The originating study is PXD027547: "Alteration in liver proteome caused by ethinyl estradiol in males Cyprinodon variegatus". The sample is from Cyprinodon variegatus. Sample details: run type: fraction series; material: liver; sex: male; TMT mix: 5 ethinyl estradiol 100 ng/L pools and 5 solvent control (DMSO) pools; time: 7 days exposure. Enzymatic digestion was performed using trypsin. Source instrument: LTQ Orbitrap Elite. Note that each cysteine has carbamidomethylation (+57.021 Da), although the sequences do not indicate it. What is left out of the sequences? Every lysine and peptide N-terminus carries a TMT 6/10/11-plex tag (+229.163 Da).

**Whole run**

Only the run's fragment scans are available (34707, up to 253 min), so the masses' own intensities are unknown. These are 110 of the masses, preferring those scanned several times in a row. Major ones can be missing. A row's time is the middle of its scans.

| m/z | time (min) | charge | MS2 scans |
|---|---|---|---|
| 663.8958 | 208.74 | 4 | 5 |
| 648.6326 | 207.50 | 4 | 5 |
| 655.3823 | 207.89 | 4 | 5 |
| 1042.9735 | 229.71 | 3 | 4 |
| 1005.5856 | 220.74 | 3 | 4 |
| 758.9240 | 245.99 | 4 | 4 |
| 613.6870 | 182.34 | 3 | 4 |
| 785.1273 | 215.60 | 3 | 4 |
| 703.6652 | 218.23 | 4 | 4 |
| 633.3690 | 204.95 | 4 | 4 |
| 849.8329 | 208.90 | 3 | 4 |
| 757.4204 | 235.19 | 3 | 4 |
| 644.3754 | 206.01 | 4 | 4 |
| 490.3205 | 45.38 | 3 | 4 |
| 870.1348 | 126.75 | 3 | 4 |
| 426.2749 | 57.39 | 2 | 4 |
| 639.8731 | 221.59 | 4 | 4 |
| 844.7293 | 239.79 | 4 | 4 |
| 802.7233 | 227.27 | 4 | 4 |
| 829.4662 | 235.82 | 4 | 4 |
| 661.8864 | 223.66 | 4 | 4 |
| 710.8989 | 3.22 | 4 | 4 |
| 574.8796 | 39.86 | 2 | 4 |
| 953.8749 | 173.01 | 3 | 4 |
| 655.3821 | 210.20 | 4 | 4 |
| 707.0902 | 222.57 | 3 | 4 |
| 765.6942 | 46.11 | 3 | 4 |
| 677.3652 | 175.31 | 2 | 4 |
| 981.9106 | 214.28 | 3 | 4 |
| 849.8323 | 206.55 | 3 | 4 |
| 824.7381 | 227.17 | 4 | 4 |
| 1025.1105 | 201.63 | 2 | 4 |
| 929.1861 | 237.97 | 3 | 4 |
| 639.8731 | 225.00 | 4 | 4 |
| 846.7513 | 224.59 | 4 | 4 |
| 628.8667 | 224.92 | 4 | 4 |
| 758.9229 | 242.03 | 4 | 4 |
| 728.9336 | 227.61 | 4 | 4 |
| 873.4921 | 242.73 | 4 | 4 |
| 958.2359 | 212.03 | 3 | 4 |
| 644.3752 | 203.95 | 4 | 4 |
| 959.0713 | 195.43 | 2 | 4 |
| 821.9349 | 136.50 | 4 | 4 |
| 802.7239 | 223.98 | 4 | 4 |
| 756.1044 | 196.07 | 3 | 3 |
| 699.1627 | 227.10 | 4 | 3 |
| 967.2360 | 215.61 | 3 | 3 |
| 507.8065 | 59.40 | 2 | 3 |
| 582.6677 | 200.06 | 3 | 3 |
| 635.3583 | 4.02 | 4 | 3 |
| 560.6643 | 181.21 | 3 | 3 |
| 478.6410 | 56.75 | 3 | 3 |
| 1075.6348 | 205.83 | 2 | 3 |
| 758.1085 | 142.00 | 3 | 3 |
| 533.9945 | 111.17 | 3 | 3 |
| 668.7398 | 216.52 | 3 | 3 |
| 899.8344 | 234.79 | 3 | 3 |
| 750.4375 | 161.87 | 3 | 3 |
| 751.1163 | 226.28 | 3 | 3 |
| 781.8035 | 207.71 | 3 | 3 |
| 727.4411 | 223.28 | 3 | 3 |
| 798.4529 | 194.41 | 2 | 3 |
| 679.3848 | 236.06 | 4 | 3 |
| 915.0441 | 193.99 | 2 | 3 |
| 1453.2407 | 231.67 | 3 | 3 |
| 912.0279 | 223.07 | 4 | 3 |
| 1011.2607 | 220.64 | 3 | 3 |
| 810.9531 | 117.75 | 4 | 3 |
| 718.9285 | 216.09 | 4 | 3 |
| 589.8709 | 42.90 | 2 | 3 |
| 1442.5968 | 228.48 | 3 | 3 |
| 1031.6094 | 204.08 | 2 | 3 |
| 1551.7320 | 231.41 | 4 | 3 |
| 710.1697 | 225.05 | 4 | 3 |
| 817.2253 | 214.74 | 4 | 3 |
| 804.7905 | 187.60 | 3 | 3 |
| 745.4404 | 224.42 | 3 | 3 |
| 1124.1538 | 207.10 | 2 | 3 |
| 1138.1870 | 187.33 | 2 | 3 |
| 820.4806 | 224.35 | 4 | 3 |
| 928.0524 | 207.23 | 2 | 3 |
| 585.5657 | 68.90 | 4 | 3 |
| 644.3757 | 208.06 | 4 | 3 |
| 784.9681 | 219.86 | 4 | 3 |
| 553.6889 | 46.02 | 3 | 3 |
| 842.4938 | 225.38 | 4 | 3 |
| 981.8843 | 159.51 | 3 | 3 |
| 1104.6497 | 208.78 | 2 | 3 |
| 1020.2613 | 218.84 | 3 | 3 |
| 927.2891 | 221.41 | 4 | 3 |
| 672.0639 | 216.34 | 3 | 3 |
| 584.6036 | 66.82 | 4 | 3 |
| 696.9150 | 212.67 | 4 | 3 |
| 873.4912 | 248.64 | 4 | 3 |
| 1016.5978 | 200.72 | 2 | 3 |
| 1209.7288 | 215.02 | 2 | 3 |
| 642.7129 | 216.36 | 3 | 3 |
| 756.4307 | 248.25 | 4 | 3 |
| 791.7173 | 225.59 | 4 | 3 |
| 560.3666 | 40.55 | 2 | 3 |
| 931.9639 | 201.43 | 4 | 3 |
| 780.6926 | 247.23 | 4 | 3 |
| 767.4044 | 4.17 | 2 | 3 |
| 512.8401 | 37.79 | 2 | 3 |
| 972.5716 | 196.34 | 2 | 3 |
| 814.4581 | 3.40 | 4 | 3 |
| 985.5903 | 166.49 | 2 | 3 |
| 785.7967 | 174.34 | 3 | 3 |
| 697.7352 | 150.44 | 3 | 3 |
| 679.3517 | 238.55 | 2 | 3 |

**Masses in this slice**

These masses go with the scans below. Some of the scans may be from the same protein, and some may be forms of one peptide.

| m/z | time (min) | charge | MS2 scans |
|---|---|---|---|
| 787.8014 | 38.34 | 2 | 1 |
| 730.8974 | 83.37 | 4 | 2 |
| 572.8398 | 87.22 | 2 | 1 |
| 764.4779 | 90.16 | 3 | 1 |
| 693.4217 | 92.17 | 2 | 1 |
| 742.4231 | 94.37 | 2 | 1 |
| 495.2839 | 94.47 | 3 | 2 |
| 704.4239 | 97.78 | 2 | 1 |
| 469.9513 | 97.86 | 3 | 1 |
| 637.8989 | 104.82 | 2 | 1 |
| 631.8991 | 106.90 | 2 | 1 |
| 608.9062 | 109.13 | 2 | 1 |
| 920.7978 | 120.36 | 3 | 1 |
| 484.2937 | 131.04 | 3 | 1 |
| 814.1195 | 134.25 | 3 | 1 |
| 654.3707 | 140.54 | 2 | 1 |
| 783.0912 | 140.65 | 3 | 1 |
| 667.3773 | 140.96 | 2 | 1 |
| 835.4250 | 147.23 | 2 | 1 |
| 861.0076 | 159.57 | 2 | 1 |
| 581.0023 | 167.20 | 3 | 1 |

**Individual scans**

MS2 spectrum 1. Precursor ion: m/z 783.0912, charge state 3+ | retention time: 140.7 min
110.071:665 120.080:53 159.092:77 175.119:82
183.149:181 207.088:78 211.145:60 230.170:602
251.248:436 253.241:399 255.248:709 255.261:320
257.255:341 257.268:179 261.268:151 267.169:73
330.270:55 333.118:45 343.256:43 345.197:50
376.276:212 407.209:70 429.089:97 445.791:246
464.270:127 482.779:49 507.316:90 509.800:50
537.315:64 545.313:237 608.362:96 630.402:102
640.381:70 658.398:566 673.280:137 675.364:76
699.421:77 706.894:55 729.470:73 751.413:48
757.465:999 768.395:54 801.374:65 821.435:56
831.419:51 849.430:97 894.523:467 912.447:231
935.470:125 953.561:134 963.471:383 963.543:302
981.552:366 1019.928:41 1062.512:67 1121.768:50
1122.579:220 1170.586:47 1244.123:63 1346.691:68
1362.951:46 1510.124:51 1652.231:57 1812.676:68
Labelled peaks: 376.276 y1 +K, 507.316 y2 +M, 608.362 y3 +T, 768.395 y4 +C, 912.447 y6 +GS, 1122.579 y8 +PL, 345.197 b1 +D, 545.313 b3 +IS, 658.398 b4 +L, 757.465 b5 +V, 894.523 b6 +H, 981.552 b7 +S, 640.381 b4-H2O, 963.543 b7-H2O, 630.402 a4, 729.470 a5, 953.561 a7, 183.149 int(IP-CO), 211.145 int(IP), 110.071 immonium H, 230.170 whole tag
Suggested sequence: DISLVHSMIPLGSCTMK, 0.99
From: Glycine cleavage system P protein (A0A3Q2D4F9)

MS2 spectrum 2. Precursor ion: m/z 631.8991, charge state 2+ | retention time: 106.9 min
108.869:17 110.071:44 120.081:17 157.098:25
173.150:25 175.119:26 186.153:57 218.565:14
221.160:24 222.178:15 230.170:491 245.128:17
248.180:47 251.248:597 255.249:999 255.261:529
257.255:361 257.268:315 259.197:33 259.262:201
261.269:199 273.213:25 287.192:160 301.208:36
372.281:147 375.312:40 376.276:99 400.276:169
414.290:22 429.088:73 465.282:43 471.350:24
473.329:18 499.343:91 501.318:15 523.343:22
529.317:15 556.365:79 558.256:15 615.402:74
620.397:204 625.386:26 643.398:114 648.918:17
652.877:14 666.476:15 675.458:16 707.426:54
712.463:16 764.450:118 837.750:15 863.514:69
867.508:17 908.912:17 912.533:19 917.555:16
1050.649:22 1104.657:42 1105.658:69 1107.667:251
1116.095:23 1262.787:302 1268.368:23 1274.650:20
Labelled peaks: 376.276 y1 +K, 523.343 y2 +F, 620.397 y3 +P, 707.426 y4 +S, 764.450 y5 +G, 863.514 y6 +V, 287.192 b1 +G, 400.276 b2 +I, 499.343 b3 +V, 556.365 b4 +G, 643.398 b5 +S, 625.386 b5-H2O, 259.197 a1, 372.281 a2, 471.350 a3, 615.402 a5, 1262.787 precursor, 120.081 immonium F, 230.170 whole tag
Suggested sequence: GIVGSPFK, 0.99
From: Glycine cleavage system P protein (A0A3Q2D4F9)

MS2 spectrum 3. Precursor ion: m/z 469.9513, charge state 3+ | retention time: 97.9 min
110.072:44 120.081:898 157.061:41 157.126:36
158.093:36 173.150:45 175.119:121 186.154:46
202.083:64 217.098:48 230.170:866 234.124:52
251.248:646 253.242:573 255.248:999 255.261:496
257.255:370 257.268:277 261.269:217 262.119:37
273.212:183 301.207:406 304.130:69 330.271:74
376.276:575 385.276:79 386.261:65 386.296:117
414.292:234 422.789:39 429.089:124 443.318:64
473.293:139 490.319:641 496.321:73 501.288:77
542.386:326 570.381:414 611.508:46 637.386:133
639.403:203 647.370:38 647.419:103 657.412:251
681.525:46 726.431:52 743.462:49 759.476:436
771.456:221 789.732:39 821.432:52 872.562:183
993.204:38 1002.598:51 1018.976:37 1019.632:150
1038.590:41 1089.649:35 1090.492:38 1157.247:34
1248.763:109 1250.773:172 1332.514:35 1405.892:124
Labelled peaks: 376.276 y1 +K, 490.319 y2 +N, 637.386 y3 +F, 301.207 b1 +A, 414.292 b2 +I, 570.381 b4 +GV, 657.412 b5 +S, 771.456 b6 +N, 473.293 y2-NH3, 821.432 y5-NH3, 639.403 b5-H2O, 273.212 a1, 386.296 a2, 443.318 a3, 542.386 a4, 743.462 a6, 120.081 immonium F, 230.170 whole tag
Suggested sequence: AIGVSNFNK, 0.99
From: aldose reductase (A0A3Q2FHM3)

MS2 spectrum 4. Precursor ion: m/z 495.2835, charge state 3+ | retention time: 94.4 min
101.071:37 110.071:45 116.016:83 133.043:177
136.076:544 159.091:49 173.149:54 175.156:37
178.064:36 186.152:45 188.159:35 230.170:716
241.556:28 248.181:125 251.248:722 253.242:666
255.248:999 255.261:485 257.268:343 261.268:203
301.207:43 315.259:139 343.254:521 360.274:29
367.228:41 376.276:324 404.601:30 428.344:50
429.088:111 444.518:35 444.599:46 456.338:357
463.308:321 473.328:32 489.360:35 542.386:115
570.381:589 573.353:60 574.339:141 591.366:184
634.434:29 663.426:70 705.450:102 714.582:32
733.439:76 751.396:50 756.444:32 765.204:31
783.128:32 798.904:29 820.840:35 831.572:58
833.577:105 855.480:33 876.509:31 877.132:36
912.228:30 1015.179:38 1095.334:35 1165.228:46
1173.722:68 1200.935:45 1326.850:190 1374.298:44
Labelled peaks: 376.276 y1 +K, 463.308 y2 +S, 591.366 y3 +Q, 751.396 y4 +C, 343.254 b1 +L, 456.338 b2 +I, 570.381 b3 +N, 733.439 b4 +Y, 573.353 y3-H2O, 574.339 y3-NH3, 315.259 a1, 428.344 a2, 542.386 a3, 705.450 a4, 101.071 immonium Q, 133.043 immonium C(cam), 136.076 immonium Y, 230.170 whole tag
Suggested sequence: LINYCQSK, 0.99
From: aldose reductase (A0A3Q2FHM3)

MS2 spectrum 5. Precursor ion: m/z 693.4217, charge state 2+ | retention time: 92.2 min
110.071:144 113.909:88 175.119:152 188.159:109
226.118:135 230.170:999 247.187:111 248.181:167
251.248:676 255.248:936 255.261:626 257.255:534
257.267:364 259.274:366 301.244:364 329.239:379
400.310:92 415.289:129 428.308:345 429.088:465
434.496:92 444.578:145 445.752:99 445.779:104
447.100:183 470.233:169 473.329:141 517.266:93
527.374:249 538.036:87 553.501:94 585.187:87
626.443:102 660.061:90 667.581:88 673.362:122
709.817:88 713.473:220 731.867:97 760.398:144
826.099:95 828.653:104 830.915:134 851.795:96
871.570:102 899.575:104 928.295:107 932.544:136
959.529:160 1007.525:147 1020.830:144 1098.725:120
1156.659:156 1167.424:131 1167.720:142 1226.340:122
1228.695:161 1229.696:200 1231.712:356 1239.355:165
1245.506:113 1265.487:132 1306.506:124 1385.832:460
Labelled peaks: 175.119 y1 +R, 673.362 y6, 760.398 y7 +S, 329.239 b1 +V, 428.308 b2 +V, 527.374 b3 +V, 626.443 b4 +V, 713.473 b5 +S, 899.575 b7 +VS, 470.233 y4-NH3, 301.244 a1, 400.310 a2, 1385.832 precursor, 230.170 whole tag
Suggested sequence: VVVVSVSPQSR, 0.99
From: Nuclear prelamin A recognition factor-like protein (A0A3Q2DNC9)

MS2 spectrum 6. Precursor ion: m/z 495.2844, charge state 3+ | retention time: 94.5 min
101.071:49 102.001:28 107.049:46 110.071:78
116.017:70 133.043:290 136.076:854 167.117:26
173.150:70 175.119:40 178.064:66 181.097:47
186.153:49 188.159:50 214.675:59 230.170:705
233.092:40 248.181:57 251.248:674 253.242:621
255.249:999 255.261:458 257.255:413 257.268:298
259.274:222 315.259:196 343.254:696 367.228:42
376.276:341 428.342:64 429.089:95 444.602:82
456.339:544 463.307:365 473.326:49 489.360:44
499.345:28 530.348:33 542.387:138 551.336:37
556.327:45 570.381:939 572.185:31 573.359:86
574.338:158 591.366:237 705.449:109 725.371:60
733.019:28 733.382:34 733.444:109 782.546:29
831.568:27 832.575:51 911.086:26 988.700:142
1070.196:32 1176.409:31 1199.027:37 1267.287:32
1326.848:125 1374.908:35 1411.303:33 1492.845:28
The same precursor as scan 4 and at about the same time. Shared peaks include scan 4's b1, b2, b3, b4, y1, y2 and y3.
Labelled peaks: 376.276 y1 +K, 463.307 y2 +S, 591.366 y3 +Q, 343.254 b1 +L, 456.339 b2 +I, 570.381 b3 +N, 733.444 b4 +Y, 573.359 y3-H2O, 574.338 y3-NH3, 733.382 y4-H2O, 315.259 a1, 428.342 a2, 542.387 a3, 705.449 a4, 101.071 immonium Q, 133.043 immonium C(cam), 136.076 immonium Y, 230.170 whole tag
Suggested sequence: LINYCQSK, 0.99
From: aldose reductase (A0A3Q2FHM3)

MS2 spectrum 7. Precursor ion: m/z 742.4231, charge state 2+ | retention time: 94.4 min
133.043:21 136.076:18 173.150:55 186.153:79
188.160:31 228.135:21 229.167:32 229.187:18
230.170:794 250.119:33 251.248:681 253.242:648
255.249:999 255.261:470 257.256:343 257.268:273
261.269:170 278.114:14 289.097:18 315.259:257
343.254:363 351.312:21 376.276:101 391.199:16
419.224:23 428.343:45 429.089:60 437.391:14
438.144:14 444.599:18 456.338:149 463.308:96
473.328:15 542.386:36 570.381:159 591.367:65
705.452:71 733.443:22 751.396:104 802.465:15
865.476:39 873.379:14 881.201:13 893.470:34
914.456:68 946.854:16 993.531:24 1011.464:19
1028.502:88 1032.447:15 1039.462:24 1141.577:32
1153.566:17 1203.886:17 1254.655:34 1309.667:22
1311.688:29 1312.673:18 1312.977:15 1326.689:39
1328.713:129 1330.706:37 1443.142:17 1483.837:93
Same neutral mass as scan 6, at another charge and at about the same time. Shared peaks include that scan's b1, b2, b3, b4, y1, y2 and y3.
Labelled peaks: 376.276 y1 +K, 463.308 y2 +S, 591.367 y3 +Q, 751.396 y4 +C, 914.456 y5 +Y, 1028.502 y6 +N, 1141.577 y7 +I, 343.254 b1 +L, 456.338 b2 +I, 570.381 b3 +N, 733.443 b4 +Y, 893.470 b5 +C, 315.259 a1, 428.343 a2, 542.386 a3, 705.452 a4, 865.476 a5, 1483.837 precursor, 391.199 int(INY), 438.144 int(NYC), 133.043 immonium C(cam), 136.076 immonium Y, 230.170 whole tag
Suggested sequence: LINYCQSK, 0.99
From: aldose reductase (A0A3Q2FHM3)

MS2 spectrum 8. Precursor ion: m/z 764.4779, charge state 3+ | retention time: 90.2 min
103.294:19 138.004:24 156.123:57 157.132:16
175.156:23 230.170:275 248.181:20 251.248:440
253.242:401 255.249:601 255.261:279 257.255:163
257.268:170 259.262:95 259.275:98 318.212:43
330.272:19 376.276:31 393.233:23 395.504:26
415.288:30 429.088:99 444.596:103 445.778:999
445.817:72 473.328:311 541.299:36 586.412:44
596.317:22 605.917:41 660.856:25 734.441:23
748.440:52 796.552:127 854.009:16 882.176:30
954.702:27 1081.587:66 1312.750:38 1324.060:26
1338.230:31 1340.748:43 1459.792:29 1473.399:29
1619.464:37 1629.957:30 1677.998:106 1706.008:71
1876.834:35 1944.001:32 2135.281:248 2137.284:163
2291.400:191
Labelled peaks: 376.276 y1 +K, 473.328 y2 +P, 586.412 y3 +L, 796.552 y5 +PL, 605.917 y7++ +GK, 393.233 b1 +Y, 1081.587 b5, 541.299 b5++, 748.440 b7++ +GK, 1706.008 b9 +PL, 2291.400 precursor, 230.170 whole tag
Suggested sequence: YKDTDGKPLLPK, 0.90
From: 6-phosphogluconate dehydrogenase, decarboxylating (A0A3Q2FZD7)

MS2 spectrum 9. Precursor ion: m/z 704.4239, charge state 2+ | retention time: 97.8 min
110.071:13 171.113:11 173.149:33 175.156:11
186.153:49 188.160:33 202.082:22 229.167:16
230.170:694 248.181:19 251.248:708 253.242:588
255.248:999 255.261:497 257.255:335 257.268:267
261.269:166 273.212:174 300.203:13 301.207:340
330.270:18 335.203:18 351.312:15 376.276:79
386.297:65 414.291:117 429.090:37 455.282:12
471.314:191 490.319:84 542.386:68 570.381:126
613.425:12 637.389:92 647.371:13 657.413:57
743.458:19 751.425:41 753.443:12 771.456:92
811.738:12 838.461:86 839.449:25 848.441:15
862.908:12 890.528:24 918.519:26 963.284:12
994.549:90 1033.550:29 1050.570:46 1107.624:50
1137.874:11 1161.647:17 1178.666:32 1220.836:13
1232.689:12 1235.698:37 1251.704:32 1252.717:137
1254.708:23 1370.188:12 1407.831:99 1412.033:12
Same neutral mass as scan 3, at another charge and at about the same time. Recurring here: that scan's b1, b2, b4, b5, b6, y1, y2 and y3.
Labelled peaks: 376.276 y1 +K, 490.319 y2 +N, 637.389 y3 +F, 751.425 y4 +N, 838.461 y5 +S, 994.549 y7 +GV, 301.207 b1 +A, 414.291 b2 +I, 471.314 b3 +G, 570.381 b4 +V, 657.413 b5 +S, 771.456 b6 +N, 918.519 b7 +F, 753.443 b6-H2O, 273.212 a1, 386.297 a2, 542.386 a4, 743.458 a6, 890.528 a7, 1407.831 precursor, 230.170 whole tag
Suggested sequence: AIGVSNFNK, 0.99
From: aldose reductase (A0A3Q2FHM3)

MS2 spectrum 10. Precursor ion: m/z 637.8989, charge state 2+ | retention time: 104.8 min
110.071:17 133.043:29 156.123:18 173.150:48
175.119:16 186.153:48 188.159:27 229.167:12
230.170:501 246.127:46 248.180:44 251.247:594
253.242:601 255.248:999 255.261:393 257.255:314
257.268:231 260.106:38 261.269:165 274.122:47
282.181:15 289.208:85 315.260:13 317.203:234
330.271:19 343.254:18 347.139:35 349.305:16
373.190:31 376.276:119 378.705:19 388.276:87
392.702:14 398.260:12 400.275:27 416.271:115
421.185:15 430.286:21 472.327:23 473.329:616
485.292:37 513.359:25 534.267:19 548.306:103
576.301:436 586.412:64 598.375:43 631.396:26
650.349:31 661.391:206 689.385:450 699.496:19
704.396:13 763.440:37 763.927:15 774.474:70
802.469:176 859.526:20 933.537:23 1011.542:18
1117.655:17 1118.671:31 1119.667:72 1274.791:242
Labelled peaks: 376.276 y1 +K, 473.329 y2 +P, 586.412 y3 +I, 699.496 y4 +L, 859.526 y5 +C, 317.203 b1 +S, 416.271 b2 +V, 576.301 b3 +C, 689.385 b4 +L, 802.469 b5 +I, 398.260 b2-H2O, 289.208 a1, 388.276 a2, 548.306 a3, 661.391 a4, 774.474 a5, 1274.791 precursor, 373.190 int(VCL), 133.043 immonium C(cam), 230.170 whole tag
Suggested sequence: SVCLIPK, 0.99
From: Glycine cleavage system P protein (A0A3Q2D4F9)

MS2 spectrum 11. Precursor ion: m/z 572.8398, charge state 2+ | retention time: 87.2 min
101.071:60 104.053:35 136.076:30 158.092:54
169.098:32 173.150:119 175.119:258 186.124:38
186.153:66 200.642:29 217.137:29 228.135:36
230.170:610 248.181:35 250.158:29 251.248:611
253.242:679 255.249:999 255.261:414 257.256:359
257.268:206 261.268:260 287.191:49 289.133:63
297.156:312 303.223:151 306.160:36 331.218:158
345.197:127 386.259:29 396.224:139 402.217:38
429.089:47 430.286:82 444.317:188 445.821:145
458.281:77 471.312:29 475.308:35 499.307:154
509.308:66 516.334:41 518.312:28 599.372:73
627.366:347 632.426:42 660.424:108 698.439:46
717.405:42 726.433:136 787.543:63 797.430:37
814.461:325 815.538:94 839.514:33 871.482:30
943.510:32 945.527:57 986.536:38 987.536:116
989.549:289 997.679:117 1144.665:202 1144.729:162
Labelled peaks: 175.119 y1 +R, 306.160 y2 +M, 518.312 y4 +VL, 717.405 y6 +AQ, 814.461 y7 +P, 331.218 b1 +T, 499.307 b3 +PA, 627.366 b4 +Q, 726.433 b5 +V, 839.514 b6 +L, 158.092 y1-NH3, 289.133 y2-NH3, 402.217 y3-NH3, 797.430 y7-NH3, 303.223 a1, 471.312 a3, 599.372 a4, 698.439 a5, 1144.665 precursor, 297.156 int(PAQ), 396.224 int(PAQV), 509.308 int(PAQVL), 101.071 immonium Q, 104.053 immonium M, 230.170 whole tag
Suggested sequence: TPAQVLMR, 0.99
From: aldose reductase (A0A3Q2FHM3)

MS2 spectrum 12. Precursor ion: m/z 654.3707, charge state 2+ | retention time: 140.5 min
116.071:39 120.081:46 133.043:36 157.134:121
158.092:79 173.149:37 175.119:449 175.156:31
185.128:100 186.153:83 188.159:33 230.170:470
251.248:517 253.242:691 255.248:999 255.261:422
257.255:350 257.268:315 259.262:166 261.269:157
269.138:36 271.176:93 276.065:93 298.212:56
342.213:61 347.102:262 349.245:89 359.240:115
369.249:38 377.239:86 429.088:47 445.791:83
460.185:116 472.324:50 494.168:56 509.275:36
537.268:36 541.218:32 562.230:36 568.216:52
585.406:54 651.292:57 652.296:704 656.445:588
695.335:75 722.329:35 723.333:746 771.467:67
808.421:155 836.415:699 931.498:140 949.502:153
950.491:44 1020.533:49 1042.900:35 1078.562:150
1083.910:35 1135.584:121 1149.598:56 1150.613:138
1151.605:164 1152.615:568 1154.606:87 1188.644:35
Labelled peaks: 175.119 y1 +R, 359.240 y3 +AI, 472.324 y4 +L, 585.406 y5 +L, 656.445 y6 +A, 771.467 y7 +D, 931.498 y8 +C, 377.239 b1 +F, 537.268 b2 +C, 652.296 b3 +D, 723.333 b4 +A, 836.415 b5 +L, 949.502 b6 +L, 1020.533 b7 +A, 158.092 y1-NH3, 271.176 y2-NH3, 342.213 y3-NH3, 349.245 a1, 509.275 a2, 695.335 a4, 808.421 a5, 298.212 int(ALL), 347.102 int(CDA), 369.249 int(ALLA), 460.185 int(CDAL), 120.081 immonium F, 133.043 immonium C(cam), 230.170 whole tag
Suggested sequence: FCDALLAIR, 0.99
From: Glycine cleavage system P protein (A0A3Q2D4F9)

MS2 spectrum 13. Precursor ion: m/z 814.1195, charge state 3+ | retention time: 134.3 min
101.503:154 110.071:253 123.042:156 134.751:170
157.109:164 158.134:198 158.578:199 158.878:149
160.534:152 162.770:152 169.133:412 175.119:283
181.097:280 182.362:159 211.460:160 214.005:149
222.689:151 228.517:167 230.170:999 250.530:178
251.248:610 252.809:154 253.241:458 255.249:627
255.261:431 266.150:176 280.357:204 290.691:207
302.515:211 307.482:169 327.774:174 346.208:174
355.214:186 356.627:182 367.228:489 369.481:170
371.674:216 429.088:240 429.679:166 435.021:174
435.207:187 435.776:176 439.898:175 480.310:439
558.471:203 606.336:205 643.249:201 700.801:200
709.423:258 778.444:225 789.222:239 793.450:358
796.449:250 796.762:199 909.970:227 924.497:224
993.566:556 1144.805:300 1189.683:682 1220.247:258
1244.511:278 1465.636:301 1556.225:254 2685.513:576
Labelled peaks: 175.119 y1 +R, 793.450 y7, 993.566 y9 +SL, 1189.683 y11 +PV, 367.228 b1 +H, 480.310 b2 +L, 709.423 b4 +QT, 355.214 b4++, 796.449 b5 +S, 924.497 b6 +Q, 157.109 y1-H2O, 346.208 b4-H2O++, 778.444 b5-H2O, 110.071 immonium H, 230.170 whole tag
Suggested sequence: HLQTSQPTEPVSLILTSGFR, 0.90
From: Torsin-1A-interacting protein 2-like (A0A3Q2C8U1)

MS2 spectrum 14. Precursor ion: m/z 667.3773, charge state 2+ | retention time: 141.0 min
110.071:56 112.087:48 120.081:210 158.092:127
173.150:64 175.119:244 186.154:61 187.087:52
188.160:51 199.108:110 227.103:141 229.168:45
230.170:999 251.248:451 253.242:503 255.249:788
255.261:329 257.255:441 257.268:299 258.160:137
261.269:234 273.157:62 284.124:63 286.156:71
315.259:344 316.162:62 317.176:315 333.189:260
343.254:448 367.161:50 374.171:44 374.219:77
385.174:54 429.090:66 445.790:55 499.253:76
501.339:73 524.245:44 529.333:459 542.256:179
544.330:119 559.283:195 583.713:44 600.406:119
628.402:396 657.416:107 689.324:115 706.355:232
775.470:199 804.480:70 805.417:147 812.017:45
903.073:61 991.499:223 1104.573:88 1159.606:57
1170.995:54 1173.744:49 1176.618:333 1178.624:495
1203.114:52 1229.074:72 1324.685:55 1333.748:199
Labelled peaks: 175.119 y1 +R, 333.189 y3 +GT, 559.283 y5 +PE, 706.355 y6 +F, 805.417 y7 +V, 991.499 y8 +W, 343.254 b1 +L, 529.333 b2 +W, 628.402 b3 +V, 775.470 b4 +F, 158.092 y1-NH3, 316.162 y3-NH3, 542.256 y5-NH3, 689.324 y6-NH3, 315.259 a1, 501.339 a2, 600.406 a3, 1333.748 precursor, 284.124 int(PEG), 374.171 int(FPE), 385.174 int(PEGT), 112.087 immonium R-NH3, 120.081 immonium F, 230.170 whole tag
Suggested sequence: LWVFPEGTR, 0.99
From: 1-acyl-sn-glycerol-3-phosphate acyltransferase (A0A3Q2DZ31)

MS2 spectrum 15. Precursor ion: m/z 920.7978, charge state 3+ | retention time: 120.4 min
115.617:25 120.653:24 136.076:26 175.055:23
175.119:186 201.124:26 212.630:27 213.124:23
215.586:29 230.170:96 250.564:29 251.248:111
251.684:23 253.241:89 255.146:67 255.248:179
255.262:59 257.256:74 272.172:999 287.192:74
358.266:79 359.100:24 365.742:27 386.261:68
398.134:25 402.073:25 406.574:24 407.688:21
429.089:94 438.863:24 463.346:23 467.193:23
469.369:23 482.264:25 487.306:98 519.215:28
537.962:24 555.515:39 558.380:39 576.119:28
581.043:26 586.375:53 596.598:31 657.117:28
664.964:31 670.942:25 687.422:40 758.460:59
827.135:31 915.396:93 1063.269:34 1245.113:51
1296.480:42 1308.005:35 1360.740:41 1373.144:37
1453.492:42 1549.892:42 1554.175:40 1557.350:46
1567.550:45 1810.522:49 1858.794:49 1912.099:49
Labelled peaks: 175.119 y1 +R, 272.172 y2 +P, 287.192 b1 +G, 386.261 b2 +V, 487.306 b3 +T, 586.375 b4 +V, 687.422 b5 +T, 758.460 b6 +A, 1245.113 b22++, 255.146 y2-NH3, 915.396 y8-H2O, 358.266 a2, 558.380 a4, 201.124 int(VT), 136.076 immonium Y, 230.170 whole tag
Suggested sequence: GVTVTAYSPLGSPDRPWASSDDPR, 0.90
From: aldose reductase (A0A3Q2FHM3)

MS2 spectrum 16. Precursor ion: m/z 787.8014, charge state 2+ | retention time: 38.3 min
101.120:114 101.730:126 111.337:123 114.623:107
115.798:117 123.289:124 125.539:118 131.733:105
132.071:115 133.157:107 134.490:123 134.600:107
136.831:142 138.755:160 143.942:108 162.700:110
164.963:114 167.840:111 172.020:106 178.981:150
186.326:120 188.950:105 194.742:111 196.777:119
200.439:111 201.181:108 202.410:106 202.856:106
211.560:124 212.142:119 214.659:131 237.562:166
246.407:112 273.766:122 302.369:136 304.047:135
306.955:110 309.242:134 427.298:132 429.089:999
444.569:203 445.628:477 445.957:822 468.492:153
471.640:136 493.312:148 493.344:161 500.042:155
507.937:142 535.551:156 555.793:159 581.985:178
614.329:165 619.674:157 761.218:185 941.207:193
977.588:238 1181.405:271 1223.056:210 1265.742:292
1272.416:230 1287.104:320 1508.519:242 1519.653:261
Labelled peaks: nothing assigned
Suggested sequence: unidentified

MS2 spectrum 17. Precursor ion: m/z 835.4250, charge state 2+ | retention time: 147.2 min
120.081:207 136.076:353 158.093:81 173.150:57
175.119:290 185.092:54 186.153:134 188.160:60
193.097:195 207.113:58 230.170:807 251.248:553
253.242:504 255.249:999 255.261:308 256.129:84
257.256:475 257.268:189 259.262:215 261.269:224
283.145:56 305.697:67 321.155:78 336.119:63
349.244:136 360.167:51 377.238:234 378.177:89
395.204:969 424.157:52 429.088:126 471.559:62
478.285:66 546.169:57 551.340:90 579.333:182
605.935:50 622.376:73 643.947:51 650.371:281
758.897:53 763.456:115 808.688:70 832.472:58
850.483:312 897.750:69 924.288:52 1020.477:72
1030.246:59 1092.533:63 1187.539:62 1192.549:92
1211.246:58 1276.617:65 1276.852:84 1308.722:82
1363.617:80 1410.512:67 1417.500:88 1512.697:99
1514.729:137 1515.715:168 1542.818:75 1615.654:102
Labelled peaks: 175.119 y1 +R, 395.204 y3 +GY, 1020.477 y8, 1192.549 y10 +TA, 377.238 b1 +F, 478.285 b2 +T, 579.333 b3 +T, 650.371 b4 +A, 763.456 b5 +L, 850.483 b6 +S, 158.093 y1-NH3, 321.155 y2-NH3, 378.177 y3-NH3, 832.472 b6-H2O, 349.244 a1, 551.340 a3, 622.376 a4, 336.119 int(YDG), 120.081 immonium F, 136.076 immonium Y, 230.170 whole tag
Suggested sequence: FTTALSFYDGYR, 0.99
From: 6-phosphogluconate dehydrogenase, decarboxylating (A0A3Q2FZD7)

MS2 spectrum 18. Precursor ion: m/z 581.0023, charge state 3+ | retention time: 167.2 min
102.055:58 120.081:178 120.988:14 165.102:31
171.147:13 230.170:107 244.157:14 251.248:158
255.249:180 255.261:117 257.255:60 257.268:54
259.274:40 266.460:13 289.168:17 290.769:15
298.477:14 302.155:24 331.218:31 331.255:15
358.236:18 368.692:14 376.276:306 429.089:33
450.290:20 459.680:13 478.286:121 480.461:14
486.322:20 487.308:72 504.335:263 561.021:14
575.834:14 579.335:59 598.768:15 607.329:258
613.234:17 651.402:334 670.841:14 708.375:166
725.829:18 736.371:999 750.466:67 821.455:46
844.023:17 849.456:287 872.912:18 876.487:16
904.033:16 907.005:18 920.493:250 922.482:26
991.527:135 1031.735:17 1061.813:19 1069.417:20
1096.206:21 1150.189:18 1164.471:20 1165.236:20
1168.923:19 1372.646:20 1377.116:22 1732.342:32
Labelled peaks: 376.276 y1 +K, 504.335 y2 +Q, 651.402 y3 +F, 750.466 y4 +V, 331.218 b1 +T, 478.286 b2 +F, 607.329 b3 +E, 736.371 b4 +E, 849.456 b5 +I, 920.493 b6 +A, 991.527 b7 +A, 486.322 y2-H2O, 487.308 y2-NH3, 244.157 y2-NH3++, 450.290 a2, 579.335 a3, 708.375 a4, 821.455 a5, 102.055 immonium E, 120.081 immonium F, 230.170 whole tag
Suggested sequence: TFEEIAAVFQK, 0.99
From: Solute carrier family 2 member 2 (A0A3Q2D7L1)

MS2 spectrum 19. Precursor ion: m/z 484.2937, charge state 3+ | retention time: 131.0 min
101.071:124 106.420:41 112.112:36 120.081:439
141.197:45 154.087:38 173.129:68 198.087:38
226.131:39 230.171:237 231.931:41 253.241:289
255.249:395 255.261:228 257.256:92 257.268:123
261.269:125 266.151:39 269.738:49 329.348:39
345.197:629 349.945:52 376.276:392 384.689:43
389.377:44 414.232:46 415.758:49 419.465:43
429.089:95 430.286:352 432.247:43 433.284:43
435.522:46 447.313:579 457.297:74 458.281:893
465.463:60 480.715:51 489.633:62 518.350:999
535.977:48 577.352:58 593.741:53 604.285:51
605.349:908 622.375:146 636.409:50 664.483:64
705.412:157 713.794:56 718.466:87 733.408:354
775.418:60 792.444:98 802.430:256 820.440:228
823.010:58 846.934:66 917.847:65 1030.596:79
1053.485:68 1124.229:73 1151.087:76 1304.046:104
Labelled peaks: 376.276 y1 +K, 447.313 y2 +A, 518.350 y3 +A, 718.466 y5 +SI, 345.197 b1 +D, 458.281 b2 +I, 605.349 b3 +F, 733.408 b4 +Q, 820.440 b5 +S, 802.430 b5-H2O, 430.286 a2, 577.352 a3, 705.412 a4, 792.444 a5, 101.071 immonium Q, 120.081 immonium F, 230.171 whole tag
Suggested sequence: DIFQSIAAK, 0.99
From: 6-phosphogluconate dehydrogenase, decarboxylating (A0A3Q2FZD7)

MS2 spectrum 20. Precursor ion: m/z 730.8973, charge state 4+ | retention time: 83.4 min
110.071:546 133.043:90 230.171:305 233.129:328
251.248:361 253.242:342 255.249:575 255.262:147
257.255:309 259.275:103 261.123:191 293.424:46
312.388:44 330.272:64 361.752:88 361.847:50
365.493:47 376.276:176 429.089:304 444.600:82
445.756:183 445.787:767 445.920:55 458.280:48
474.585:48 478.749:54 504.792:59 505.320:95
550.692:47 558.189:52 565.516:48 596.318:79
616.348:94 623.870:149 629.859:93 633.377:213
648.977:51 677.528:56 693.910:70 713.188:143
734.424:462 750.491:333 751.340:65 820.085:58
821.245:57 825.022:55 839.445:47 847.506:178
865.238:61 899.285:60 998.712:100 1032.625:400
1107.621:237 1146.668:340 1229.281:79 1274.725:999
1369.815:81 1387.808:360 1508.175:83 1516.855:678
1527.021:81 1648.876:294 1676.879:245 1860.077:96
Labelled peaks: 376.276 y1 +K, 505.320 y2 +E, 633.377 y3 +Q, 734.424 y4 +T, 847.506 y5 +L, 1107.621 y7 +PY, 750.491 b2 +YK, 1032.625 b5 +PAN, 1146.668 b6 +N, 1274.725 b7 +Q, 1387.808 b8 +I, 1516.855 b9 +E, 1676.879 b10 +C, 616.348 y3-NH3, 233.129 int(PY-CO), 261.123 int(PY), 110.071 immonium H, 133.043 immonium C(cam), 230.171 whole tag
Suggested sequence: YKPANNQIECHPYLTQEK, 0.99
From: aldose reductase (A0A3Q2FHM3)

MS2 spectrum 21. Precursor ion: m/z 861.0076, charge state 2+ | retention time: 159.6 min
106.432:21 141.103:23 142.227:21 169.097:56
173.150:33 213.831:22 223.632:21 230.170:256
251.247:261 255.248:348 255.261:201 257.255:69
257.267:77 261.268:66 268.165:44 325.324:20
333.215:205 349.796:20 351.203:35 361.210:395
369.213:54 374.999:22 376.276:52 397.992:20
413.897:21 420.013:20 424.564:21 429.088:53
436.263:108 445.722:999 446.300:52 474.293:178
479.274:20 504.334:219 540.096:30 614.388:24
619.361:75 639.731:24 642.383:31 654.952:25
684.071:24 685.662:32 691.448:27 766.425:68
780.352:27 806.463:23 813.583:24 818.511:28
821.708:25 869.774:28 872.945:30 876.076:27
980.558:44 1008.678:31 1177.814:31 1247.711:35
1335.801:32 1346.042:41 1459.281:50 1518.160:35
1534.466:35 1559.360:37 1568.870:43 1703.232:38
Labelled peaks: 376.276 y1 +K, 504.334 y3 +GA, 619.361 y4 +N[Deamidated], 766.425 y5 +F, 980.558 y7 +TL, 1247.711 y10 +PAV, 361.210 b1 +M, 474.293 b2 +I, 642.383 b4 +PA, 333.215 a1, 446.300 a2, 614.388 a4, 268.165 int(PAV), 369.213 int(PAVT), 230.170 whole tag
Suggested sequence: MIPAVTLFN[Deamidated]GAK, 0.99
From: aldose reductase (A0A3Q2FHM3)

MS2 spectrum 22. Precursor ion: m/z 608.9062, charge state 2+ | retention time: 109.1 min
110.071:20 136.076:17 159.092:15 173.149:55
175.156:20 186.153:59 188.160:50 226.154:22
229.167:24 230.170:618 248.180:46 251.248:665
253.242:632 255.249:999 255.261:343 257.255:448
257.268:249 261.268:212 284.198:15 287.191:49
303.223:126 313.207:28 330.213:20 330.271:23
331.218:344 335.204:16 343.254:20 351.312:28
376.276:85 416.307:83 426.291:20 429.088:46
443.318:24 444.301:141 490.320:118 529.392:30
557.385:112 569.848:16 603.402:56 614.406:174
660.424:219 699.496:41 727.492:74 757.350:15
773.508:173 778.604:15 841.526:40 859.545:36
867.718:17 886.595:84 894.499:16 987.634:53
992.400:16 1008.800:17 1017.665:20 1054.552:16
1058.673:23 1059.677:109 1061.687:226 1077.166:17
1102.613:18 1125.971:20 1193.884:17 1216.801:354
Labelled peaks: 376.276 y1 +K, 490.320 y2 +N, 603.402 y3 +L, 660.424 y4 +G, 773.508 y5 +L, 886.595 y6 +I, 331.218 b1 +T, 444.301 b2 +I, 557.385 b3 +L, 614.406 b4 +G, 727.492 b5 +L, 426.291 b2-H2O, 303.223 a1, 416.307 a2, 529.392 a3, 699.496 a5, 1216.801 precursor, 284.198 int(ILG), 230.170 whole tag
Suggested sequence: TILGLNK, 0.90
From: aldose reductase (A0A3Q2FHM3)

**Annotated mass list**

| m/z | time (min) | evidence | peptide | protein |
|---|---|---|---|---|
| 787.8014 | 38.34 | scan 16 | not assigned | - |
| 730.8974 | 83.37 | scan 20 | YKPANNQIECHPYLTQEK | aldose reductase (A0A3Q2FHM3) |
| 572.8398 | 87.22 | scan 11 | TPAQVLMR | aldose reductase (A0A3Q2FHM3) |
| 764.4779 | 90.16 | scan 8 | YKDTDGKPLLPK | 6-phosphogluconate dehydrogenase, decarboxylating (A0A3Q2FZD7) |
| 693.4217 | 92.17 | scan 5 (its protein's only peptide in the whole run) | VVVVSVSPQSR | Nuclear prelamin A recognition factor-like protein (A0A3Q2DNC9) (rests on one peptide) |
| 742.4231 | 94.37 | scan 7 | LINYCQSK | aldose reductase (A0A3Q2FHM3) |
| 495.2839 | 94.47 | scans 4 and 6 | LINYCQSK | aldose reductase (A0A3Q2FHM3) |
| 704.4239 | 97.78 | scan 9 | AIGVSNFNK | aldose reductase (A0A3Q2FHM3) |
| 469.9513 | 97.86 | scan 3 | AIGVSNFNK | aldose reductase (A0A3Q2FHM3) |
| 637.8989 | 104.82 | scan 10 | SVCLIPK | Glycine cleavage system P protein (A0A3Q2D4F9) |
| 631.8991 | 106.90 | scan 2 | GIVGSPFK | Glycine cleavage system P protein (A0A3Q2D4F9) |
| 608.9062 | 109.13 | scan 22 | TILGLNK | aldose reductase (A0A3Q2FHM3) |
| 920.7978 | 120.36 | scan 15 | GVTVTAYSPLGSPDRPWASSDDPR | aldose reductase (A0A3Q2FHM3) |
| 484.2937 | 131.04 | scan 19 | DIFQSIAAK | 6-phosphogluconate dehydrogenase, decarboxylating (A0A3Q2FZD7) |
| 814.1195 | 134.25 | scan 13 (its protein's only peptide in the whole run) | HLQTSQPTEPVSLILTSGFR | Torsin-1A-interacting protein 2-like (A0A3Q2C8U1) (rests on one peptide) |
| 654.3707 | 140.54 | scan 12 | FCDALLAIR | Glycine cleavage system P protein (A0A3Q2D4F9) |
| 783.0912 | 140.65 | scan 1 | DISLVHSMIPLGSCTMK | Glycine cleavage system P protein (A0A3Q2D4F9) |
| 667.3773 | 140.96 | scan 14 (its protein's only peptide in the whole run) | LWVFPEGTR | 1-acyl-sn-glycerol-3-phosphate acyltransferase (A0A3Q2DZ31) (rests on one peptide) |
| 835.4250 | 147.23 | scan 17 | FTTALSFYDGYR | 6-phosphogluconate dehydrogenase, decarboxylating (A0A3Q2FZD7) |
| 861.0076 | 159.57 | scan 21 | MIPAVTLFN[Deamidated]GAK | aldose reductase (A0A3Q2FHM3) |
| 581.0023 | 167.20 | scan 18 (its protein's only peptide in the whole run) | TFEEIAAVFQK | Solute carrier family 2 member 2 (A0A3Q2D7L1) (rests on one peptide) |

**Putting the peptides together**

- Scans 1, 2, 10 and 12: 4 peptides of Glycine cleavage system P protein (A0A3Q2D4F9). These scans cover residues 555-562, 593-609, 690-696 and 967-975 of its 1067 residues.
- Scans 3, 4, 6, 7, 9, 11, 15, 20, 21 and 22: 7 peptides of aldose reductase (A0A3Q2FHM3). These scans cover residues 1-12, 156-164, 178-227, 244-251 and 288-294 of its 316 residues.
- Scans 8, 17 and 19: 3 peptides of 6-phosphogluconate dehydrogenase, decarboxylating (A0A3Q2FZD7). These scans cover residues 155-163, 242-253 and 423-434 of its 483 residues.